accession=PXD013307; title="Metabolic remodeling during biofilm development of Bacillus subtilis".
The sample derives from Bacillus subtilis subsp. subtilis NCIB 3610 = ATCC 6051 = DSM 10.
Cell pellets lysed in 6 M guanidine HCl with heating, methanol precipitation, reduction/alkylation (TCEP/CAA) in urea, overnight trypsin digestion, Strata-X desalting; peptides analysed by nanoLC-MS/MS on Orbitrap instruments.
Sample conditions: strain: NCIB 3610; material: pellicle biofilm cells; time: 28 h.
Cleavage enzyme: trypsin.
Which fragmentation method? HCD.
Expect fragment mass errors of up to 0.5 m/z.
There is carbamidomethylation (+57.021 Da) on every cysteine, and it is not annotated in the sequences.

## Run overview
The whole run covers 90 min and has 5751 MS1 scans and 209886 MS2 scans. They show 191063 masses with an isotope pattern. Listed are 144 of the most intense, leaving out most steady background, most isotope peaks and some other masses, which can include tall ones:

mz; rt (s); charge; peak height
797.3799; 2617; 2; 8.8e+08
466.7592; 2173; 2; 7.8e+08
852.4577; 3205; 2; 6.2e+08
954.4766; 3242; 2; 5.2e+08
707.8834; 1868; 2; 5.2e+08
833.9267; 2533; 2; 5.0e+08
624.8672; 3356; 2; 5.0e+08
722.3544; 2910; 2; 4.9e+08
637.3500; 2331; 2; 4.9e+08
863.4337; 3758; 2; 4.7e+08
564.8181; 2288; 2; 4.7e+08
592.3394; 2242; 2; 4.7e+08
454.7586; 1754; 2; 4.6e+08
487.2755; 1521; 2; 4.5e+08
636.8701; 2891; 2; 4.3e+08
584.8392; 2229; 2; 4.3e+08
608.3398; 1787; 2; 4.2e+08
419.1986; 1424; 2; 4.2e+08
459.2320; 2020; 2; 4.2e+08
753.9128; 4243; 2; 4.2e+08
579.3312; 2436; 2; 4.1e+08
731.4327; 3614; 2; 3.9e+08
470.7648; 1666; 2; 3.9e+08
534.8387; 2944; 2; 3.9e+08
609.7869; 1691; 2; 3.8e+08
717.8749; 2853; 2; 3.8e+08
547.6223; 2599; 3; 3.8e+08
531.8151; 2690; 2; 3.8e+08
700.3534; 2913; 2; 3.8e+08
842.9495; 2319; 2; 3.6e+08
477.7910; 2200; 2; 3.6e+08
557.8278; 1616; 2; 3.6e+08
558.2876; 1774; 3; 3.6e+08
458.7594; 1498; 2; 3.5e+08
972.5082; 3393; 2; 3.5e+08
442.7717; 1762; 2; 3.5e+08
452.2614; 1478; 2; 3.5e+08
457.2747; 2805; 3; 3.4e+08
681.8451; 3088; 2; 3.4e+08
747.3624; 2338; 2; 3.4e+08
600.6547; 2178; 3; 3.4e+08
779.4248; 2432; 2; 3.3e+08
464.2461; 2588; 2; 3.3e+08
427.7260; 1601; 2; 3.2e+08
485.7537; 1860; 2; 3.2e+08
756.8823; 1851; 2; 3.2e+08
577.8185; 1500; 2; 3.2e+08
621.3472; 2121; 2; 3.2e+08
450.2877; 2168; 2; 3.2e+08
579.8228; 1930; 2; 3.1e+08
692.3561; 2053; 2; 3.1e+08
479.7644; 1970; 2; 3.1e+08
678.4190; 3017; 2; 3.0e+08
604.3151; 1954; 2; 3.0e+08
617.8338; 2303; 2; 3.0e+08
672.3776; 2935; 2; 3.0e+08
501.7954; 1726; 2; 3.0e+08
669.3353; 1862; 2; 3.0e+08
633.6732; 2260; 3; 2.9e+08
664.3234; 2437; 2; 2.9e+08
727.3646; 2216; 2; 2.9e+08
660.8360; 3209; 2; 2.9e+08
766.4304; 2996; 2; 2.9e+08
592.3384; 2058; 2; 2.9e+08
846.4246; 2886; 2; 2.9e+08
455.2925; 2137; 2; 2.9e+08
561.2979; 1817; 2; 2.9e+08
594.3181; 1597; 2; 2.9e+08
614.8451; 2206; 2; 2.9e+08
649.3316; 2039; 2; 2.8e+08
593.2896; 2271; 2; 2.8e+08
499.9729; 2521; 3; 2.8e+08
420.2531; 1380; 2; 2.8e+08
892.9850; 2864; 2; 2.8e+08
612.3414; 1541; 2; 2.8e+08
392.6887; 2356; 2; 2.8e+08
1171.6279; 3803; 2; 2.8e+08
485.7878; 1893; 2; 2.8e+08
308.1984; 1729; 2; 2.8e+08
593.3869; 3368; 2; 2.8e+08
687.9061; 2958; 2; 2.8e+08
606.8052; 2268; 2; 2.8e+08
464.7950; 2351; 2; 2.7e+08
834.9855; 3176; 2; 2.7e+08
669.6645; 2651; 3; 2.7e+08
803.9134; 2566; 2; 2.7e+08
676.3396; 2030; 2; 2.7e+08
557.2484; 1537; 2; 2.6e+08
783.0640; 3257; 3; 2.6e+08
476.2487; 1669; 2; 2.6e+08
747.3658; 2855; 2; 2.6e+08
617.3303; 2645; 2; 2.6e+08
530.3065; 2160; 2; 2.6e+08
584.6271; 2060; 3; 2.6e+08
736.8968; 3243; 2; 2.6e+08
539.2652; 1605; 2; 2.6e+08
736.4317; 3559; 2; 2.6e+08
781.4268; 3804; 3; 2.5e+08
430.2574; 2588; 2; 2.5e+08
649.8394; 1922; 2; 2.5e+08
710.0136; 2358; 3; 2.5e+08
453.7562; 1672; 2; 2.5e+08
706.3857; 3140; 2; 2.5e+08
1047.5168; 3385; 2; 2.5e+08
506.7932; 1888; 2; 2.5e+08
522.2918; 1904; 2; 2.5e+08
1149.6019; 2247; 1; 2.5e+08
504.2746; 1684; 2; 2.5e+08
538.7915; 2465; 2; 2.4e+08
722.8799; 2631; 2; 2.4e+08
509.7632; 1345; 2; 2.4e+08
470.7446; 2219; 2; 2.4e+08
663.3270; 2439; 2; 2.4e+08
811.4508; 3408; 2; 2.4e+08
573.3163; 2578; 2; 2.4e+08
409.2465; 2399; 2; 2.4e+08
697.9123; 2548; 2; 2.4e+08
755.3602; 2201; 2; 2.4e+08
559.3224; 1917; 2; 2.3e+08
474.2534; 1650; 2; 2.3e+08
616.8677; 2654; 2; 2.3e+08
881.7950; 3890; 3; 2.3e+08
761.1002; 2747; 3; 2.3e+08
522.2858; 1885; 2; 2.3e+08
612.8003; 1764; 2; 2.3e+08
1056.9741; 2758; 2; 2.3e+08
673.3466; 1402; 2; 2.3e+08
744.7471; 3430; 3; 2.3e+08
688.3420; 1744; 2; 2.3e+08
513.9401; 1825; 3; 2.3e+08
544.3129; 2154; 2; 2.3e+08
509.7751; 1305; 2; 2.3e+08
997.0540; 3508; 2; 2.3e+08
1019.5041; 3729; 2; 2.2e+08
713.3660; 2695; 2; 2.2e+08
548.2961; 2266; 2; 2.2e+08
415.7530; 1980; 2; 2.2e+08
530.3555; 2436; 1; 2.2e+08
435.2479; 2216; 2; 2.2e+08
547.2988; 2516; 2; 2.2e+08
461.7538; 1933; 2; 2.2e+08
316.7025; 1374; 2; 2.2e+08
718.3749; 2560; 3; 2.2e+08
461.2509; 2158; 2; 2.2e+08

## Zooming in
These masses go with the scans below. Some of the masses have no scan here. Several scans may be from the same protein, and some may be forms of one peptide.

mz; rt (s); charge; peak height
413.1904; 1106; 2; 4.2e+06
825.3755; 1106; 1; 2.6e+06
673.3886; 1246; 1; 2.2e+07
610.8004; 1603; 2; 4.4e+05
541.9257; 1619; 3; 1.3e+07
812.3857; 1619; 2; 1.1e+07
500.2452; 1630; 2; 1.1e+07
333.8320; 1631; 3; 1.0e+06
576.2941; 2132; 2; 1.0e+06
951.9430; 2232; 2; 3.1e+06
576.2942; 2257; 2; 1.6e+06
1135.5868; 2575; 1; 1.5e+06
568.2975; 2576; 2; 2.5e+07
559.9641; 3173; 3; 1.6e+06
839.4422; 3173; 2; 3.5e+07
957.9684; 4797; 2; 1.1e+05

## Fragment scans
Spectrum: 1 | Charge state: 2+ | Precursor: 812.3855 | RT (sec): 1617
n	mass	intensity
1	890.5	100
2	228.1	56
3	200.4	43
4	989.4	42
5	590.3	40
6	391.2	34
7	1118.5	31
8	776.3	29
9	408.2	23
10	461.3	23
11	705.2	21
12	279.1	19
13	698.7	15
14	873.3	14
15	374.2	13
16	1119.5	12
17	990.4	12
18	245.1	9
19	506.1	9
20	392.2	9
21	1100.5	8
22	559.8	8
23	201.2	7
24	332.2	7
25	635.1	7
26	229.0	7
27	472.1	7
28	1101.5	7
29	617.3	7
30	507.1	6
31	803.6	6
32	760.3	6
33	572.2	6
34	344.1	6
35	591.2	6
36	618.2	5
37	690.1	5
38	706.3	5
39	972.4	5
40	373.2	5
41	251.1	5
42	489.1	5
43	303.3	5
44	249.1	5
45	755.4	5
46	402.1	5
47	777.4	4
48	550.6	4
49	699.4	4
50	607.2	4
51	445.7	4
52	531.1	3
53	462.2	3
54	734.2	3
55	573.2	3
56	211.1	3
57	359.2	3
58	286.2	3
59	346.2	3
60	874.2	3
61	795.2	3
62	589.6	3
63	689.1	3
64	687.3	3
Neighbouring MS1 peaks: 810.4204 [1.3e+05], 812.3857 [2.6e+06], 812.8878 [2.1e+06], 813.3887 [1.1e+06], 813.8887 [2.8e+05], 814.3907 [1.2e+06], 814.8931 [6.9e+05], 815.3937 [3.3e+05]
Shortlist: {"NLYDEVNADESAKR": "confident"}
Source protein: UPF0342 protein YheA (yheA, O07542)
Peak identities: 211.1 b2-NH3, 228.1 b2, 286.2 y2-NH3, 303.3 y2, 373.2 b3-H2O, 374.2 y3, 391.2 b3, 392.2 b3 13C, 445.7 y8^2+, 461.3 y4, 462.2 y4 13C, 489.1 b4-NH3, 506.1 b4, 559.8 y10^2+, 572.2 y5-H2O, 590.3 y5, 591.2 y5 13C, 607.2 a5, 635.1 b5, 687.3 y6-H2O, 698.7 y12^2+, 705.2 y6, 734.2 b6, 755.4 y13^2+, 776.3 y7, 777.4 y7 13C, 873.3 y8-NH3, 874.2 y8-NH3 13C, 890.5 y8, 972.4 y9-NH3, 989.4 y9, 990.4 y9 13C, 1100.5 y10-H2O, 1118.5 y10, 1119.5 y10 13C

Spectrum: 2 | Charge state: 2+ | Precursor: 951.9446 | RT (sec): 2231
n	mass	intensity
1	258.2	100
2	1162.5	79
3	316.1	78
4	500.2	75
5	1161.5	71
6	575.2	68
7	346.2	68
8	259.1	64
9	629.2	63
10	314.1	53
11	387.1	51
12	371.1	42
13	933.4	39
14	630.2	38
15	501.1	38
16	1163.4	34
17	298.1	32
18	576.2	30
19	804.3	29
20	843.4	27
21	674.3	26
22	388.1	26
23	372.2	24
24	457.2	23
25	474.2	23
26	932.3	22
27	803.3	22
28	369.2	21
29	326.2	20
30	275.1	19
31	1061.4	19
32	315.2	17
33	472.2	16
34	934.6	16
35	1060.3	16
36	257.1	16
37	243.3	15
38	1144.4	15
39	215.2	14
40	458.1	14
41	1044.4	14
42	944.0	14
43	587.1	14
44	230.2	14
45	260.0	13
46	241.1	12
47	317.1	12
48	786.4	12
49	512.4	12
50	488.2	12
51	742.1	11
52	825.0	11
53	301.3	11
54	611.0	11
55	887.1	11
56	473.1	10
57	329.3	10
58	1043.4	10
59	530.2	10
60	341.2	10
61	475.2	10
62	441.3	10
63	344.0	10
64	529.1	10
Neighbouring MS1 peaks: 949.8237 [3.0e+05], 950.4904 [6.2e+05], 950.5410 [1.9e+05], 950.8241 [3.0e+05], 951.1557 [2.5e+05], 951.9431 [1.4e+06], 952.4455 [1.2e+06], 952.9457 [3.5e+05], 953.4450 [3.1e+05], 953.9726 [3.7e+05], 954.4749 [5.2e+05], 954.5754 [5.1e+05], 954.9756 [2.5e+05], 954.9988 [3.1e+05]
Shortlist: {"[Gln->pyro-Glu]-QMAGEEITQEEVTQAQK": "confident"}
Source protein: UPF0342 protein YheA (yheA, O07542)
Peak identities: 257.1 y2-H2O, 258.2 y2-NH3, 275.1 y2, 314.1 b3, 346.2 y3, 371.1 b4, 457.2 y4-NH3, 472.2 a5, 474.2 y4, 475.2 y4 13C, 500.2 b5, 575.2 y5, 576.2 y5 13C, 629.2 b6, 674.3 y6, 786.4 y7-NH3 or y14-H2O^2+, 803.3 y7, 843.4 b8, 932.3 y8, 1161.5 y10

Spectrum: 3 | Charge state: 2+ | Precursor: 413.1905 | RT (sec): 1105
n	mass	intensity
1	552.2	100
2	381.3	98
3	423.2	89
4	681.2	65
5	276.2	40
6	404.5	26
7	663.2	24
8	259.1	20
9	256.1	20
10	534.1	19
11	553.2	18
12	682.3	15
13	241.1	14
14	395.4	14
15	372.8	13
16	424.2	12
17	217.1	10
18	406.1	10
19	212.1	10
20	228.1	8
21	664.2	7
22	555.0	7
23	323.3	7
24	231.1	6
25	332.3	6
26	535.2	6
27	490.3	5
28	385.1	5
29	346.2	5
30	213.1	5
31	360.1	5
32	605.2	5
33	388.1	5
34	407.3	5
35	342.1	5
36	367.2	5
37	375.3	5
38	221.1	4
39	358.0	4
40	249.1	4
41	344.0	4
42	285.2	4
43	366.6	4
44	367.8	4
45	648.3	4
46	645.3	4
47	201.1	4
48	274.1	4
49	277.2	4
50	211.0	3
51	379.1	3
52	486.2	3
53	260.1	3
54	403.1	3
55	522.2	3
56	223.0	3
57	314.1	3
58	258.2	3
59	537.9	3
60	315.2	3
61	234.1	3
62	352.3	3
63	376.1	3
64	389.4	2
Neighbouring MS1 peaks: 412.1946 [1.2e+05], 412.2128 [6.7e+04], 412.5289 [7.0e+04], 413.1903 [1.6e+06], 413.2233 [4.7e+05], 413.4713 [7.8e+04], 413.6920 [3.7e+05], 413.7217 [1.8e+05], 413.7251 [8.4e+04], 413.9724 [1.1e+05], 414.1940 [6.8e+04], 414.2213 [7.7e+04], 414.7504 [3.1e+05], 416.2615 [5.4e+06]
Shortlist: {"GSEEFTR": "confident"}
Source protein: UPF0342 protein YheA (yheA, O07542)
Peak identities: 256.1 b3-H2O, 259.1 y2-NH3, 274.1 b3, 276.2 y2, 403.1 b4, 404.5 parent-H2O^2+, 406.1 y3-NH3, 423.2 y3, 424.2 y3 13C, 534.1 y4-H2O, 552.2 y4, 553.2 y4 13C, 663.2 y5-H2O, 681.2 y5, 682.3 y5 13C

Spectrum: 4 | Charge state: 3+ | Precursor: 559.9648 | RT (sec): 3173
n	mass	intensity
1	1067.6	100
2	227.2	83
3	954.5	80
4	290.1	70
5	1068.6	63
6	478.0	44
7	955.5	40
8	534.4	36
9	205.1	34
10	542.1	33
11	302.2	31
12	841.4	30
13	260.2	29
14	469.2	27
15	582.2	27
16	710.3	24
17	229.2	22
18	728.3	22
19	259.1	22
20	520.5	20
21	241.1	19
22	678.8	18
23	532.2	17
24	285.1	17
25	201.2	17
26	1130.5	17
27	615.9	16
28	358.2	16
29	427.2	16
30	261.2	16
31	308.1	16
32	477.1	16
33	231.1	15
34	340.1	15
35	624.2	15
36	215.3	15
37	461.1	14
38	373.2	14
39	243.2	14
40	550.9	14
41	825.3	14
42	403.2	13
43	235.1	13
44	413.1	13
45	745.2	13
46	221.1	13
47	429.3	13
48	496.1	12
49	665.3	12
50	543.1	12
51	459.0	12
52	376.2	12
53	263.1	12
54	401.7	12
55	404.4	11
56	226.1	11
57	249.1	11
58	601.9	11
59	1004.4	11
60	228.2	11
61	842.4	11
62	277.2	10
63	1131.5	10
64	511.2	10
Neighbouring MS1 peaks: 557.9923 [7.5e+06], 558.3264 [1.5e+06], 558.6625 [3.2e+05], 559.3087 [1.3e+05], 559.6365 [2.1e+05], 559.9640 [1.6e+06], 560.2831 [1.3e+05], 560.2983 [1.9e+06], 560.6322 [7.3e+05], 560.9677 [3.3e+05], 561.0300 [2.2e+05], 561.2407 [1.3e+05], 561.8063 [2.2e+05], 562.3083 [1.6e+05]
Shortlist: {"IIMKPLEELYGSVEG": "confident"}
Source protein: UPF0342 protein YheA (yheA, O07542)
Peak identities: 205.1 y2, 227.2 b2, 358.2 b3, 373.2 y4-H2O, 413.1 b7^2+, 478.0 b8^2+, 534.4 b9^2+, 615.9 b10^2+, 825.3 b7, 954.5 b8, 955.5 b8 13C, 1067.6 b9, 1068.6 b9 13C

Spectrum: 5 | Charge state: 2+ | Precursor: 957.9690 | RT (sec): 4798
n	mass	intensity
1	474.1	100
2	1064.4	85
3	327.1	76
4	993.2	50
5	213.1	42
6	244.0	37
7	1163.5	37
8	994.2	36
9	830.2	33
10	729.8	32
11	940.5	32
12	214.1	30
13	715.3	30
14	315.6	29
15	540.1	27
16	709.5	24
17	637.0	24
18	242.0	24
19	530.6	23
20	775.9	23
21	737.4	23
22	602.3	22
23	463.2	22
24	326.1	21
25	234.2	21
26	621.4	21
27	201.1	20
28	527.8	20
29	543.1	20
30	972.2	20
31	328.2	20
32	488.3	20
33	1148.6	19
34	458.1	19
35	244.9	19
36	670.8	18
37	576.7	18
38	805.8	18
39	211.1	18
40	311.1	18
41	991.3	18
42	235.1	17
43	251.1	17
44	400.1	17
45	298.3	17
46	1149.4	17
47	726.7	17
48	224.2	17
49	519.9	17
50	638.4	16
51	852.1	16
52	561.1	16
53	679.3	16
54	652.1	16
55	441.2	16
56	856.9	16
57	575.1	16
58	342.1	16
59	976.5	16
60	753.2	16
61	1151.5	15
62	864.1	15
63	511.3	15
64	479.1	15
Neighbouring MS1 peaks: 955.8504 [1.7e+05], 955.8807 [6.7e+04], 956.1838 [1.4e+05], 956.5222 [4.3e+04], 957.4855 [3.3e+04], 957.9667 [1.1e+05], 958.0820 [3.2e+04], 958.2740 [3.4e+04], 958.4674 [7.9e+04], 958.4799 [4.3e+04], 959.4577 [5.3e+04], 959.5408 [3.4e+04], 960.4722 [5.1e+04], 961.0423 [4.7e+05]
Shortlist: {"[Acetyl]-AVNFYDVAYDLENALR": "confident"}
Source protein: UPF0342 protein YheA (yheA, O07542)
Peak identities: 213.1 b2, 327.1 b3, 342.1 y3-NH3, 474.1 b4, 602.3 y5, 637.0 b5, 715.3 y6, 830.2 y7, 852.1 y14^2+, 993.2 y8, 994.2 y8 13C, 1064.4 y9, 1163.5 y10

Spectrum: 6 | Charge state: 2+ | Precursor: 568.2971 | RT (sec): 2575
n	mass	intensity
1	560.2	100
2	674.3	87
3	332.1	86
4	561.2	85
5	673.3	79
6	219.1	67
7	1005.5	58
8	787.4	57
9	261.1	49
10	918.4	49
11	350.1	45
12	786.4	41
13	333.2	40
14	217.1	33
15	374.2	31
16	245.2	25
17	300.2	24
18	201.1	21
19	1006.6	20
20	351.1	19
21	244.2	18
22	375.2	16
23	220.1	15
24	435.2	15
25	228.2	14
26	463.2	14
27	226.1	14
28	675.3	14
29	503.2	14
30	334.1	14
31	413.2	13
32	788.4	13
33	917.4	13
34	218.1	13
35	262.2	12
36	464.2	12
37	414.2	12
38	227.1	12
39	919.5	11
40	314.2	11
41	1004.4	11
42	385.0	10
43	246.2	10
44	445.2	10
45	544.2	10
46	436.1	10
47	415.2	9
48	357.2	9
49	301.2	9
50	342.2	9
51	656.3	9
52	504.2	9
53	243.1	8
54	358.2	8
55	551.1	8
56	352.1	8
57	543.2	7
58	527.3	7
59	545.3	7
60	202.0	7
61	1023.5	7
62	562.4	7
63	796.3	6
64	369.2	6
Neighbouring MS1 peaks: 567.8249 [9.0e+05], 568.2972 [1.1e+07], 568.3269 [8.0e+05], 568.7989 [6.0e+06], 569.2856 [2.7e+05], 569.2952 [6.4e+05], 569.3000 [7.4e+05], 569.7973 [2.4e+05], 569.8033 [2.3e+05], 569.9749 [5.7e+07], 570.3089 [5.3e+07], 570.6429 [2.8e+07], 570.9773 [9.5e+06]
Shortlist: {"MSMLIGELNK": "confident"}
Source protein: UPF0342 protein YheA (yheA, O07542)
Peak identities: 201.1 b2-H2O, 219.1 b2, 243.1 y2-H2O, 244.2 y2-NH3, 261.1 y2, 332.1 b3-H2O, 350.1 b3, 357.2 y3-NH3, 374.2 y3, 435.2 a4, 445.2 b4-H2O, 463.2 b4, 503.2 y4, 543.2 y5-NH3, 560.2 y5, 673.3 y6, 786.4 y7, 917.4 y8, 1004.4 y9

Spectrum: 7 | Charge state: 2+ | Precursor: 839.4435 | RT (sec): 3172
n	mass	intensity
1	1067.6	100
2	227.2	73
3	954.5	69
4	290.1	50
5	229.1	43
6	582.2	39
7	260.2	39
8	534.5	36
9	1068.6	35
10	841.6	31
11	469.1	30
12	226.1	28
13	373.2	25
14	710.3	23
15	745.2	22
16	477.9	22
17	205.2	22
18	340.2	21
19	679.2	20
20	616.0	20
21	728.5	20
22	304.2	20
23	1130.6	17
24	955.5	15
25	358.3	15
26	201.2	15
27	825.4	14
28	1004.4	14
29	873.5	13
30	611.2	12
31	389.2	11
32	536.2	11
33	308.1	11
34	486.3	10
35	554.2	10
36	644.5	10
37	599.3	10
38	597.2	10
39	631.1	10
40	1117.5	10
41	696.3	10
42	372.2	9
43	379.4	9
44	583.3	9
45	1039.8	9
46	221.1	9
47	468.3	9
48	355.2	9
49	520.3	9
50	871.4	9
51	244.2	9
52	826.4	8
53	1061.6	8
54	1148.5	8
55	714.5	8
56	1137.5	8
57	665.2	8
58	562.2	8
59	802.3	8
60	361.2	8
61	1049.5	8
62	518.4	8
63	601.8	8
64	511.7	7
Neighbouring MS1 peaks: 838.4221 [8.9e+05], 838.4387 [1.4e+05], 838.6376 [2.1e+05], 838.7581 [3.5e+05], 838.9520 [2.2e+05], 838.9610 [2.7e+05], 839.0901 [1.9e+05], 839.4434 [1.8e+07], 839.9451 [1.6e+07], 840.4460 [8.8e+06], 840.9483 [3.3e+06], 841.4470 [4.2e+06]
The same neutral mass as scan 4, at another charge and at about the same time. The peaks in common include scan 4's b3, b7, b8, b8^2+, b9, b9^2+, b10^2+ and y2.
Shortlist: {"IIMKPLEELYGSVEG": "confident"}
Source protein: UPF0342 protein YheA (yheA, O07542)
Peak identities: 205.2 y2, 227.2 b2, 304.2 y3, 340.2 b3-H2O, 358.3 b3, 373.2 y4-H2O, 468.3 b4-H2O, 477.9 b8^2+, 486.3 b4, 534.5 b9^2+, 583.3 b5, 611.2 y6, 616.0 b10^2+, 644.5 b11^2+, 696.3 b6, 825.4 b7, 826.4 b7 13C, 954.5 b8, 955.5 b8 13C, 1049.5 b9-H2O, 1067.6 b9, 1068.6 b9 13C

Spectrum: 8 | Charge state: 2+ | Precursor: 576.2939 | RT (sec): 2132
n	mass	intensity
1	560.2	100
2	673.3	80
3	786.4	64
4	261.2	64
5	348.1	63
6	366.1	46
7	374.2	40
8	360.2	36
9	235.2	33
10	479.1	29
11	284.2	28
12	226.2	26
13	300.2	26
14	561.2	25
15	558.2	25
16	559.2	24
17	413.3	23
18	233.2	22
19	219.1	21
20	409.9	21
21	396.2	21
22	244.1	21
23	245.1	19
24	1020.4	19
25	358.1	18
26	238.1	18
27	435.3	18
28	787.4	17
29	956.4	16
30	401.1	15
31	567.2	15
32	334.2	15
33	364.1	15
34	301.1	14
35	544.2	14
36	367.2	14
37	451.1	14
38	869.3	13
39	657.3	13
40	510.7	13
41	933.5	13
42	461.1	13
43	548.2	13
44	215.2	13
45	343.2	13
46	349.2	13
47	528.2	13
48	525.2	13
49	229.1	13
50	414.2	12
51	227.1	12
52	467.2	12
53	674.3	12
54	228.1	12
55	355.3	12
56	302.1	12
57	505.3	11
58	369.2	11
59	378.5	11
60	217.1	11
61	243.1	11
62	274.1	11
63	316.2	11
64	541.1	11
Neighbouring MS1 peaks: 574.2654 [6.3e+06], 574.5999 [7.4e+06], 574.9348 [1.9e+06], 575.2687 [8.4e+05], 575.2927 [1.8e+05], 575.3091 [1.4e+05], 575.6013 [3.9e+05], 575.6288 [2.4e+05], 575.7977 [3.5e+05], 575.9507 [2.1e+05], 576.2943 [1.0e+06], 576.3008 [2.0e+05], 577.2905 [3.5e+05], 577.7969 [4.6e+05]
Compared with scan 6, this peptide measures about 15.99 Da heavier. Recurring here: scan 6's b2, y2, y3, y5, y6 and y7. Moved by the same mass: scan 6's b3 to 366.1, b4 to 479.1, y8 to 933.5, y9 to 1020.4.
Shortlist: {"MSM[Oxidation]LIGELNK": "confident"}
Source protein: UPF0342 protein YheA (yheA, O07542)
Peak identities: 219.1 b2, 261.2 y2, 348.1 b3-H2O, 366.1 b3, 367.2 b3 13C, 374.2 y3, 451.1 a4, 461.1 b4-H2O, 467.2 y8^2+, 479.1 b4, 560.2 y5, 561.2 y5 13C, 567.2 parent-H2O^2+, 673.3 y6, 674.3 y6 13C, 786.4 y7, 787.4 y7 13C, 933.5 y8, 1020.4 y9

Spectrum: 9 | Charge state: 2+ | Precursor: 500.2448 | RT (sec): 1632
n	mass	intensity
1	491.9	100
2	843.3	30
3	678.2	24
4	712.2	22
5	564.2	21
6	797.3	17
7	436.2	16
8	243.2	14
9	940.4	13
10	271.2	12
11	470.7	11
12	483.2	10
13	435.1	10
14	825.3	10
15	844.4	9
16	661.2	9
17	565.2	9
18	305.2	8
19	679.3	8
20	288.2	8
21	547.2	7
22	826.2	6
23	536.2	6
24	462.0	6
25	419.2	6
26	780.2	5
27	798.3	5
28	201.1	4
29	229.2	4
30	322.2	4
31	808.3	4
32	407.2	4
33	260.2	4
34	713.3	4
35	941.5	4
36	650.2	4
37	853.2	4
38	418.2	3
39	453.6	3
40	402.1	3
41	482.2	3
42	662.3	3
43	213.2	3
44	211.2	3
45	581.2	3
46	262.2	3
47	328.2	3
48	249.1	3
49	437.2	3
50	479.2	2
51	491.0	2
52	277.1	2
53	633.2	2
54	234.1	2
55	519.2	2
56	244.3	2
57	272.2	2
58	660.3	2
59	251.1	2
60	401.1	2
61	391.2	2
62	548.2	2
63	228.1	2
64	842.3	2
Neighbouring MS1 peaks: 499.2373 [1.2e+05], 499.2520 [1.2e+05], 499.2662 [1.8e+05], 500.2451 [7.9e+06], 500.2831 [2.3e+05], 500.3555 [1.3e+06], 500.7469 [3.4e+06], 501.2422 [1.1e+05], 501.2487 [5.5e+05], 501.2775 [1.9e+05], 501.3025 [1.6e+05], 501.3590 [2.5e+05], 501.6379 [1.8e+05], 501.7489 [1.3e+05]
Shortlist: {"RMFENFR": "confident"}
Source protein: UPF0342 protein YheA (yheA, O07542)
Peak identities: 288.2 b2, 322.2 y2, 407.2 a3, 435.1 b3, 436.2 y3, 437.2 y3 13C, 536.2 a4, 564.2 b4, 565.2 y4, 650.2 a5, 660.3 b5-H2O, 661.2 b5-NH3, 662.3 b5-NH3 13C, 678.2 b5, 679.3 b5 13C, 712.2 y5, 713.3 y5 13C, 797.3 a6, 808.3 b6-NH3, 825.3 b6, 843.3 y6, 844.4 y6 13C

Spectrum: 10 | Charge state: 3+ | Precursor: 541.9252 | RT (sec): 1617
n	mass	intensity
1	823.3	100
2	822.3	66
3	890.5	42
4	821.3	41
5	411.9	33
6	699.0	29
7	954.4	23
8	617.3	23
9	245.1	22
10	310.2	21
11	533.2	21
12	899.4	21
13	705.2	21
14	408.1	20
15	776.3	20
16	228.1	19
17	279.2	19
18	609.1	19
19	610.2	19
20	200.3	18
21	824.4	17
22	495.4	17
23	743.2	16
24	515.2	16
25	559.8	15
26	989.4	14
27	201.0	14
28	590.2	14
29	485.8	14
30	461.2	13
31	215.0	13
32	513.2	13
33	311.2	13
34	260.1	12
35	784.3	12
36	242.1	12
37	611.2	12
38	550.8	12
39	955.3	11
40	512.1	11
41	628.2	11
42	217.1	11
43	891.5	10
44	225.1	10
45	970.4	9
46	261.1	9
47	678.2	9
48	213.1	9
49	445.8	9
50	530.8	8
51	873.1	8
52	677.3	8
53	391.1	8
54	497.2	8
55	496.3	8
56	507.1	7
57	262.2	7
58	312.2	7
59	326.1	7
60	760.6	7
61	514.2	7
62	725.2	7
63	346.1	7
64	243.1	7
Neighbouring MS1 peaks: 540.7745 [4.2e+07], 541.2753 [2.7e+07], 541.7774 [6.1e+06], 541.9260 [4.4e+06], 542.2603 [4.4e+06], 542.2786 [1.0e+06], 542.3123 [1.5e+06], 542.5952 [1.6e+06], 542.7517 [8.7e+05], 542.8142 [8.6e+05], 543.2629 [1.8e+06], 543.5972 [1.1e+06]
The same neutral mass as scan 1, in a different charge state and at about the same time. The peaks in common include scan 1's y5, y6, y7, y8, y8^2+, y9, y10^2+ and y12^2+.
Shortlist: {"NLYDEVNADESAKR": "confident"}
Source protein: UPF0342 protein YheA (yheA, O07542)
Peak identities: 228.1 b2, 391.1 b3, 411.9 y11^3+, 445.8 y8^2+, 461.2 y4, 495.4 y9^2+, 559.8 y10^2+, 590.2 y5, 699.0 y12^2+, 705.2 y6, 725.2 b13^2+, 776.3 y7, 890.5 y8, 891.5 y8 13C, 989.4 y9

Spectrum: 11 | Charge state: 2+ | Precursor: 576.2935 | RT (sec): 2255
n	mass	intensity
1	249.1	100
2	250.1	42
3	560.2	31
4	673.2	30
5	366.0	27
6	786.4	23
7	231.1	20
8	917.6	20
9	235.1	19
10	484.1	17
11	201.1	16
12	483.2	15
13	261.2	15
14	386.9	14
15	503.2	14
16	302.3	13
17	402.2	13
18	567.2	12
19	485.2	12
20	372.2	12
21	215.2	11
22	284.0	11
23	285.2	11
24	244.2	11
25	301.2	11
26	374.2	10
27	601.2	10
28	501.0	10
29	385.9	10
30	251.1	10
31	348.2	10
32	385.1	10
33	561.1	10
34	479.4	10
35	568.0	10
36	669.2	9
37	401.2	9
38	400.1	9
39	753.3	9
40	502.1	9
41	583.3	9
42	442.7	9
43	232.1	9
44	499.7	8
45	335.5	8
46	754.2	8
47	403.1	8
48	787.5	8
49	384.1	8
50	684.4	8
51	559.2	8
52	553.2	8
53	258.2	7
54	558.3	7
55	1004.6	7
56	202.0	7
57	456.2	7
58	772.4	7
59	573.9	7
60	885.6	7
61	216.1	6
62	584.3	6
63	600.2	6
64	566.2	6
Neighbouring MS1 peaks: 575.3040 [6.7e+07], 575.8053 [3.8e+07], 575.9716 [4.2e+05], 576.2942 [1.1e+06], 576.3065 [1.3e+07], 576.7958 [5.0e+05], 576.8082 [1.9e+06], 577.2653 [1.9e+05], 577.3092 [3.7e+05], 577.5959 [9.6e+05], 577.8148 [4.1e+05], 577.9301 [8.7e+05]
The same precursor as scan 8, but 2 min later. A modification may sit on another residue here, which would move the fragments between the two sites. The peaks in common include scan 8's b3, b4, y2, y3, y5, y6 and y7.
Shortlist: {"M[Oxidation]SMLIGELNK": "confident"}
Source protein: UPF0342 protein YheA (yheA, O07542)
Peak identities: 235.1 b2, 261.2 y2, 348.2 b3-H2O, 366.0 b3, 374.2 y3, 479.4 b4, 503.2 y4, 560.2 y5, 561.1 y5 13C, 567.2 parent-H2O^2+, 673.2 y6, 786.4 y7, 787.5 y7 13C, 917.6 y8, 1004.6 y9

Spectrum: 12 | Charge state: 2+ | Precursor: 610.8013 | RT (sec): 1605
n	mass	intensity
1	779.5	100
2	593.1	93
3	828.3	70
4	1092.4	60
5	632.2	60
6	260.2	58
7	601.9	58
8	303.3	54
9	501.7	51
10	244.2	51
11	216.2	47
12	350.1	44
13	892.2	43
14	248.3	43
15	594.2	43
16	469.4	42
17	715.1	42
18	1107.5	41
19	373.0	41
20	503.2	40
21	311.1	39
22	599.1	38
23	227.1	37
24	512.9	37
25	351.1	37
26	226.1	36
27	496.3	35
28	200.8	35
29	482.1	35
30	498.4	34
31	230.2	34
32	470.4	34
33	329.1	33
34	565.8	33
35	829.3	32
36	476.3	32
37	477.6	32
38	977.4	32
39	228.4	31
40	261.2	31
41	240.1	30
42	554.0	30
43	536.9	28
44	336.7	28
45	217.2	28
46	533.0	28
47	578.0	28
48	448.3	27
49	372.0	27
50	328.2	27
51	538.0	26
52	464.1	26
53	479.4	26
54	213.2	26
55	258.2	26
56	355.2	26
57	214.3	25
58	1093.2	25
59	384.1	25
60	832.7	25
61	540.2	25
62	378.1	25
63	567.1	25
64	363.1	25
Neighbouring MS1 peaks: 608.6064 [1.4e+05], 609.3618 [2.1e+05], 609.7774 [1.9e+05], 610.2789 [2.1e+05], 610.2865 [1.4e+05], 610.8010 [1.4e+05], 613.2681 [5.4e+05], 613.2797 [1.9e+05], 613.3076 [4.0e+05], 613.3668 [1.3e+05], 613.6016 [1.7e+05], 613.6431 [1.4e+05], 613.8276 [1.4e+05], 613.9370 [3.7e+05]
Shortlist: {"ISQLM[Oxidation]EAEQR": "confident"}
Source protein: UPF0342 protein YheA (yheA, O07542)
Peak identities: 303.3 y2, 311.1 b3-H2O, 329.1 b3, 503.2 y4, 601.9 parent-H2O^2+, 632.2 y5, 779.5 y6, 892.2 y7, 1107.5 y9

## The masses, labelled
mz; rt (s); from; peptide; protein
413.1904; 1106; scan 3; GSEEFTR; yheA
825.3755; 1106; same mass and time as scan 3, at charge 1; GSEEFTR; yheA
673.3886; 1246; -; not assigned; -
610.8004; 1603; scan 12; ISQLM[Oxidation]EAEQR; yheA
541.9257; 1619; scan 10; NLYDEVNADESAKR; yheA
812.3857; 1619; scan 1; NLYDEVNADESAKR; yheA
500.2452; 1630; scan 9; RMFENFR; yheA
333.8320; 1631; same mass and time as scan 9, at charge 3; RMFENFR; yheA
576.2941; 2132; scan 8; MSM[Oxidation]LIGELNK; yheA
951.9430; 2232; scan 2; [Gln->pyro-Glu]-QMAGEEITQEEVTQAQK; yheA
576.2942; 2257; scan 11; M[Oxidation]SMLIGELNK; yheA
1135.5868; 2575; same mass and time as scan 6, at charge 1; MSMLIGELNK; yheA
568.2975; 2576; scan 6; MSMLIGELNK; yheA
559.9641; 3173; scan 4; IIMKPLEELYGSVEG; yheA
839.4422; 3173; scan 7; IIMKPLEELYGSVEG; yheA
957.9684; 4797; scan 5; [Acetyl]-AVNFYDVAYDLENALR; yheA

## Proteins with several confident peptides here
- Scans 1, 2, 3, 4, 5, 6, 7, 8, 9, 10, 11 and 12: 8 peptides of UPF0342 protein YheA (yheA, O07542). These scans cover residues 2-24, 27-46, 56-72 and 83-117 of its 117 residues.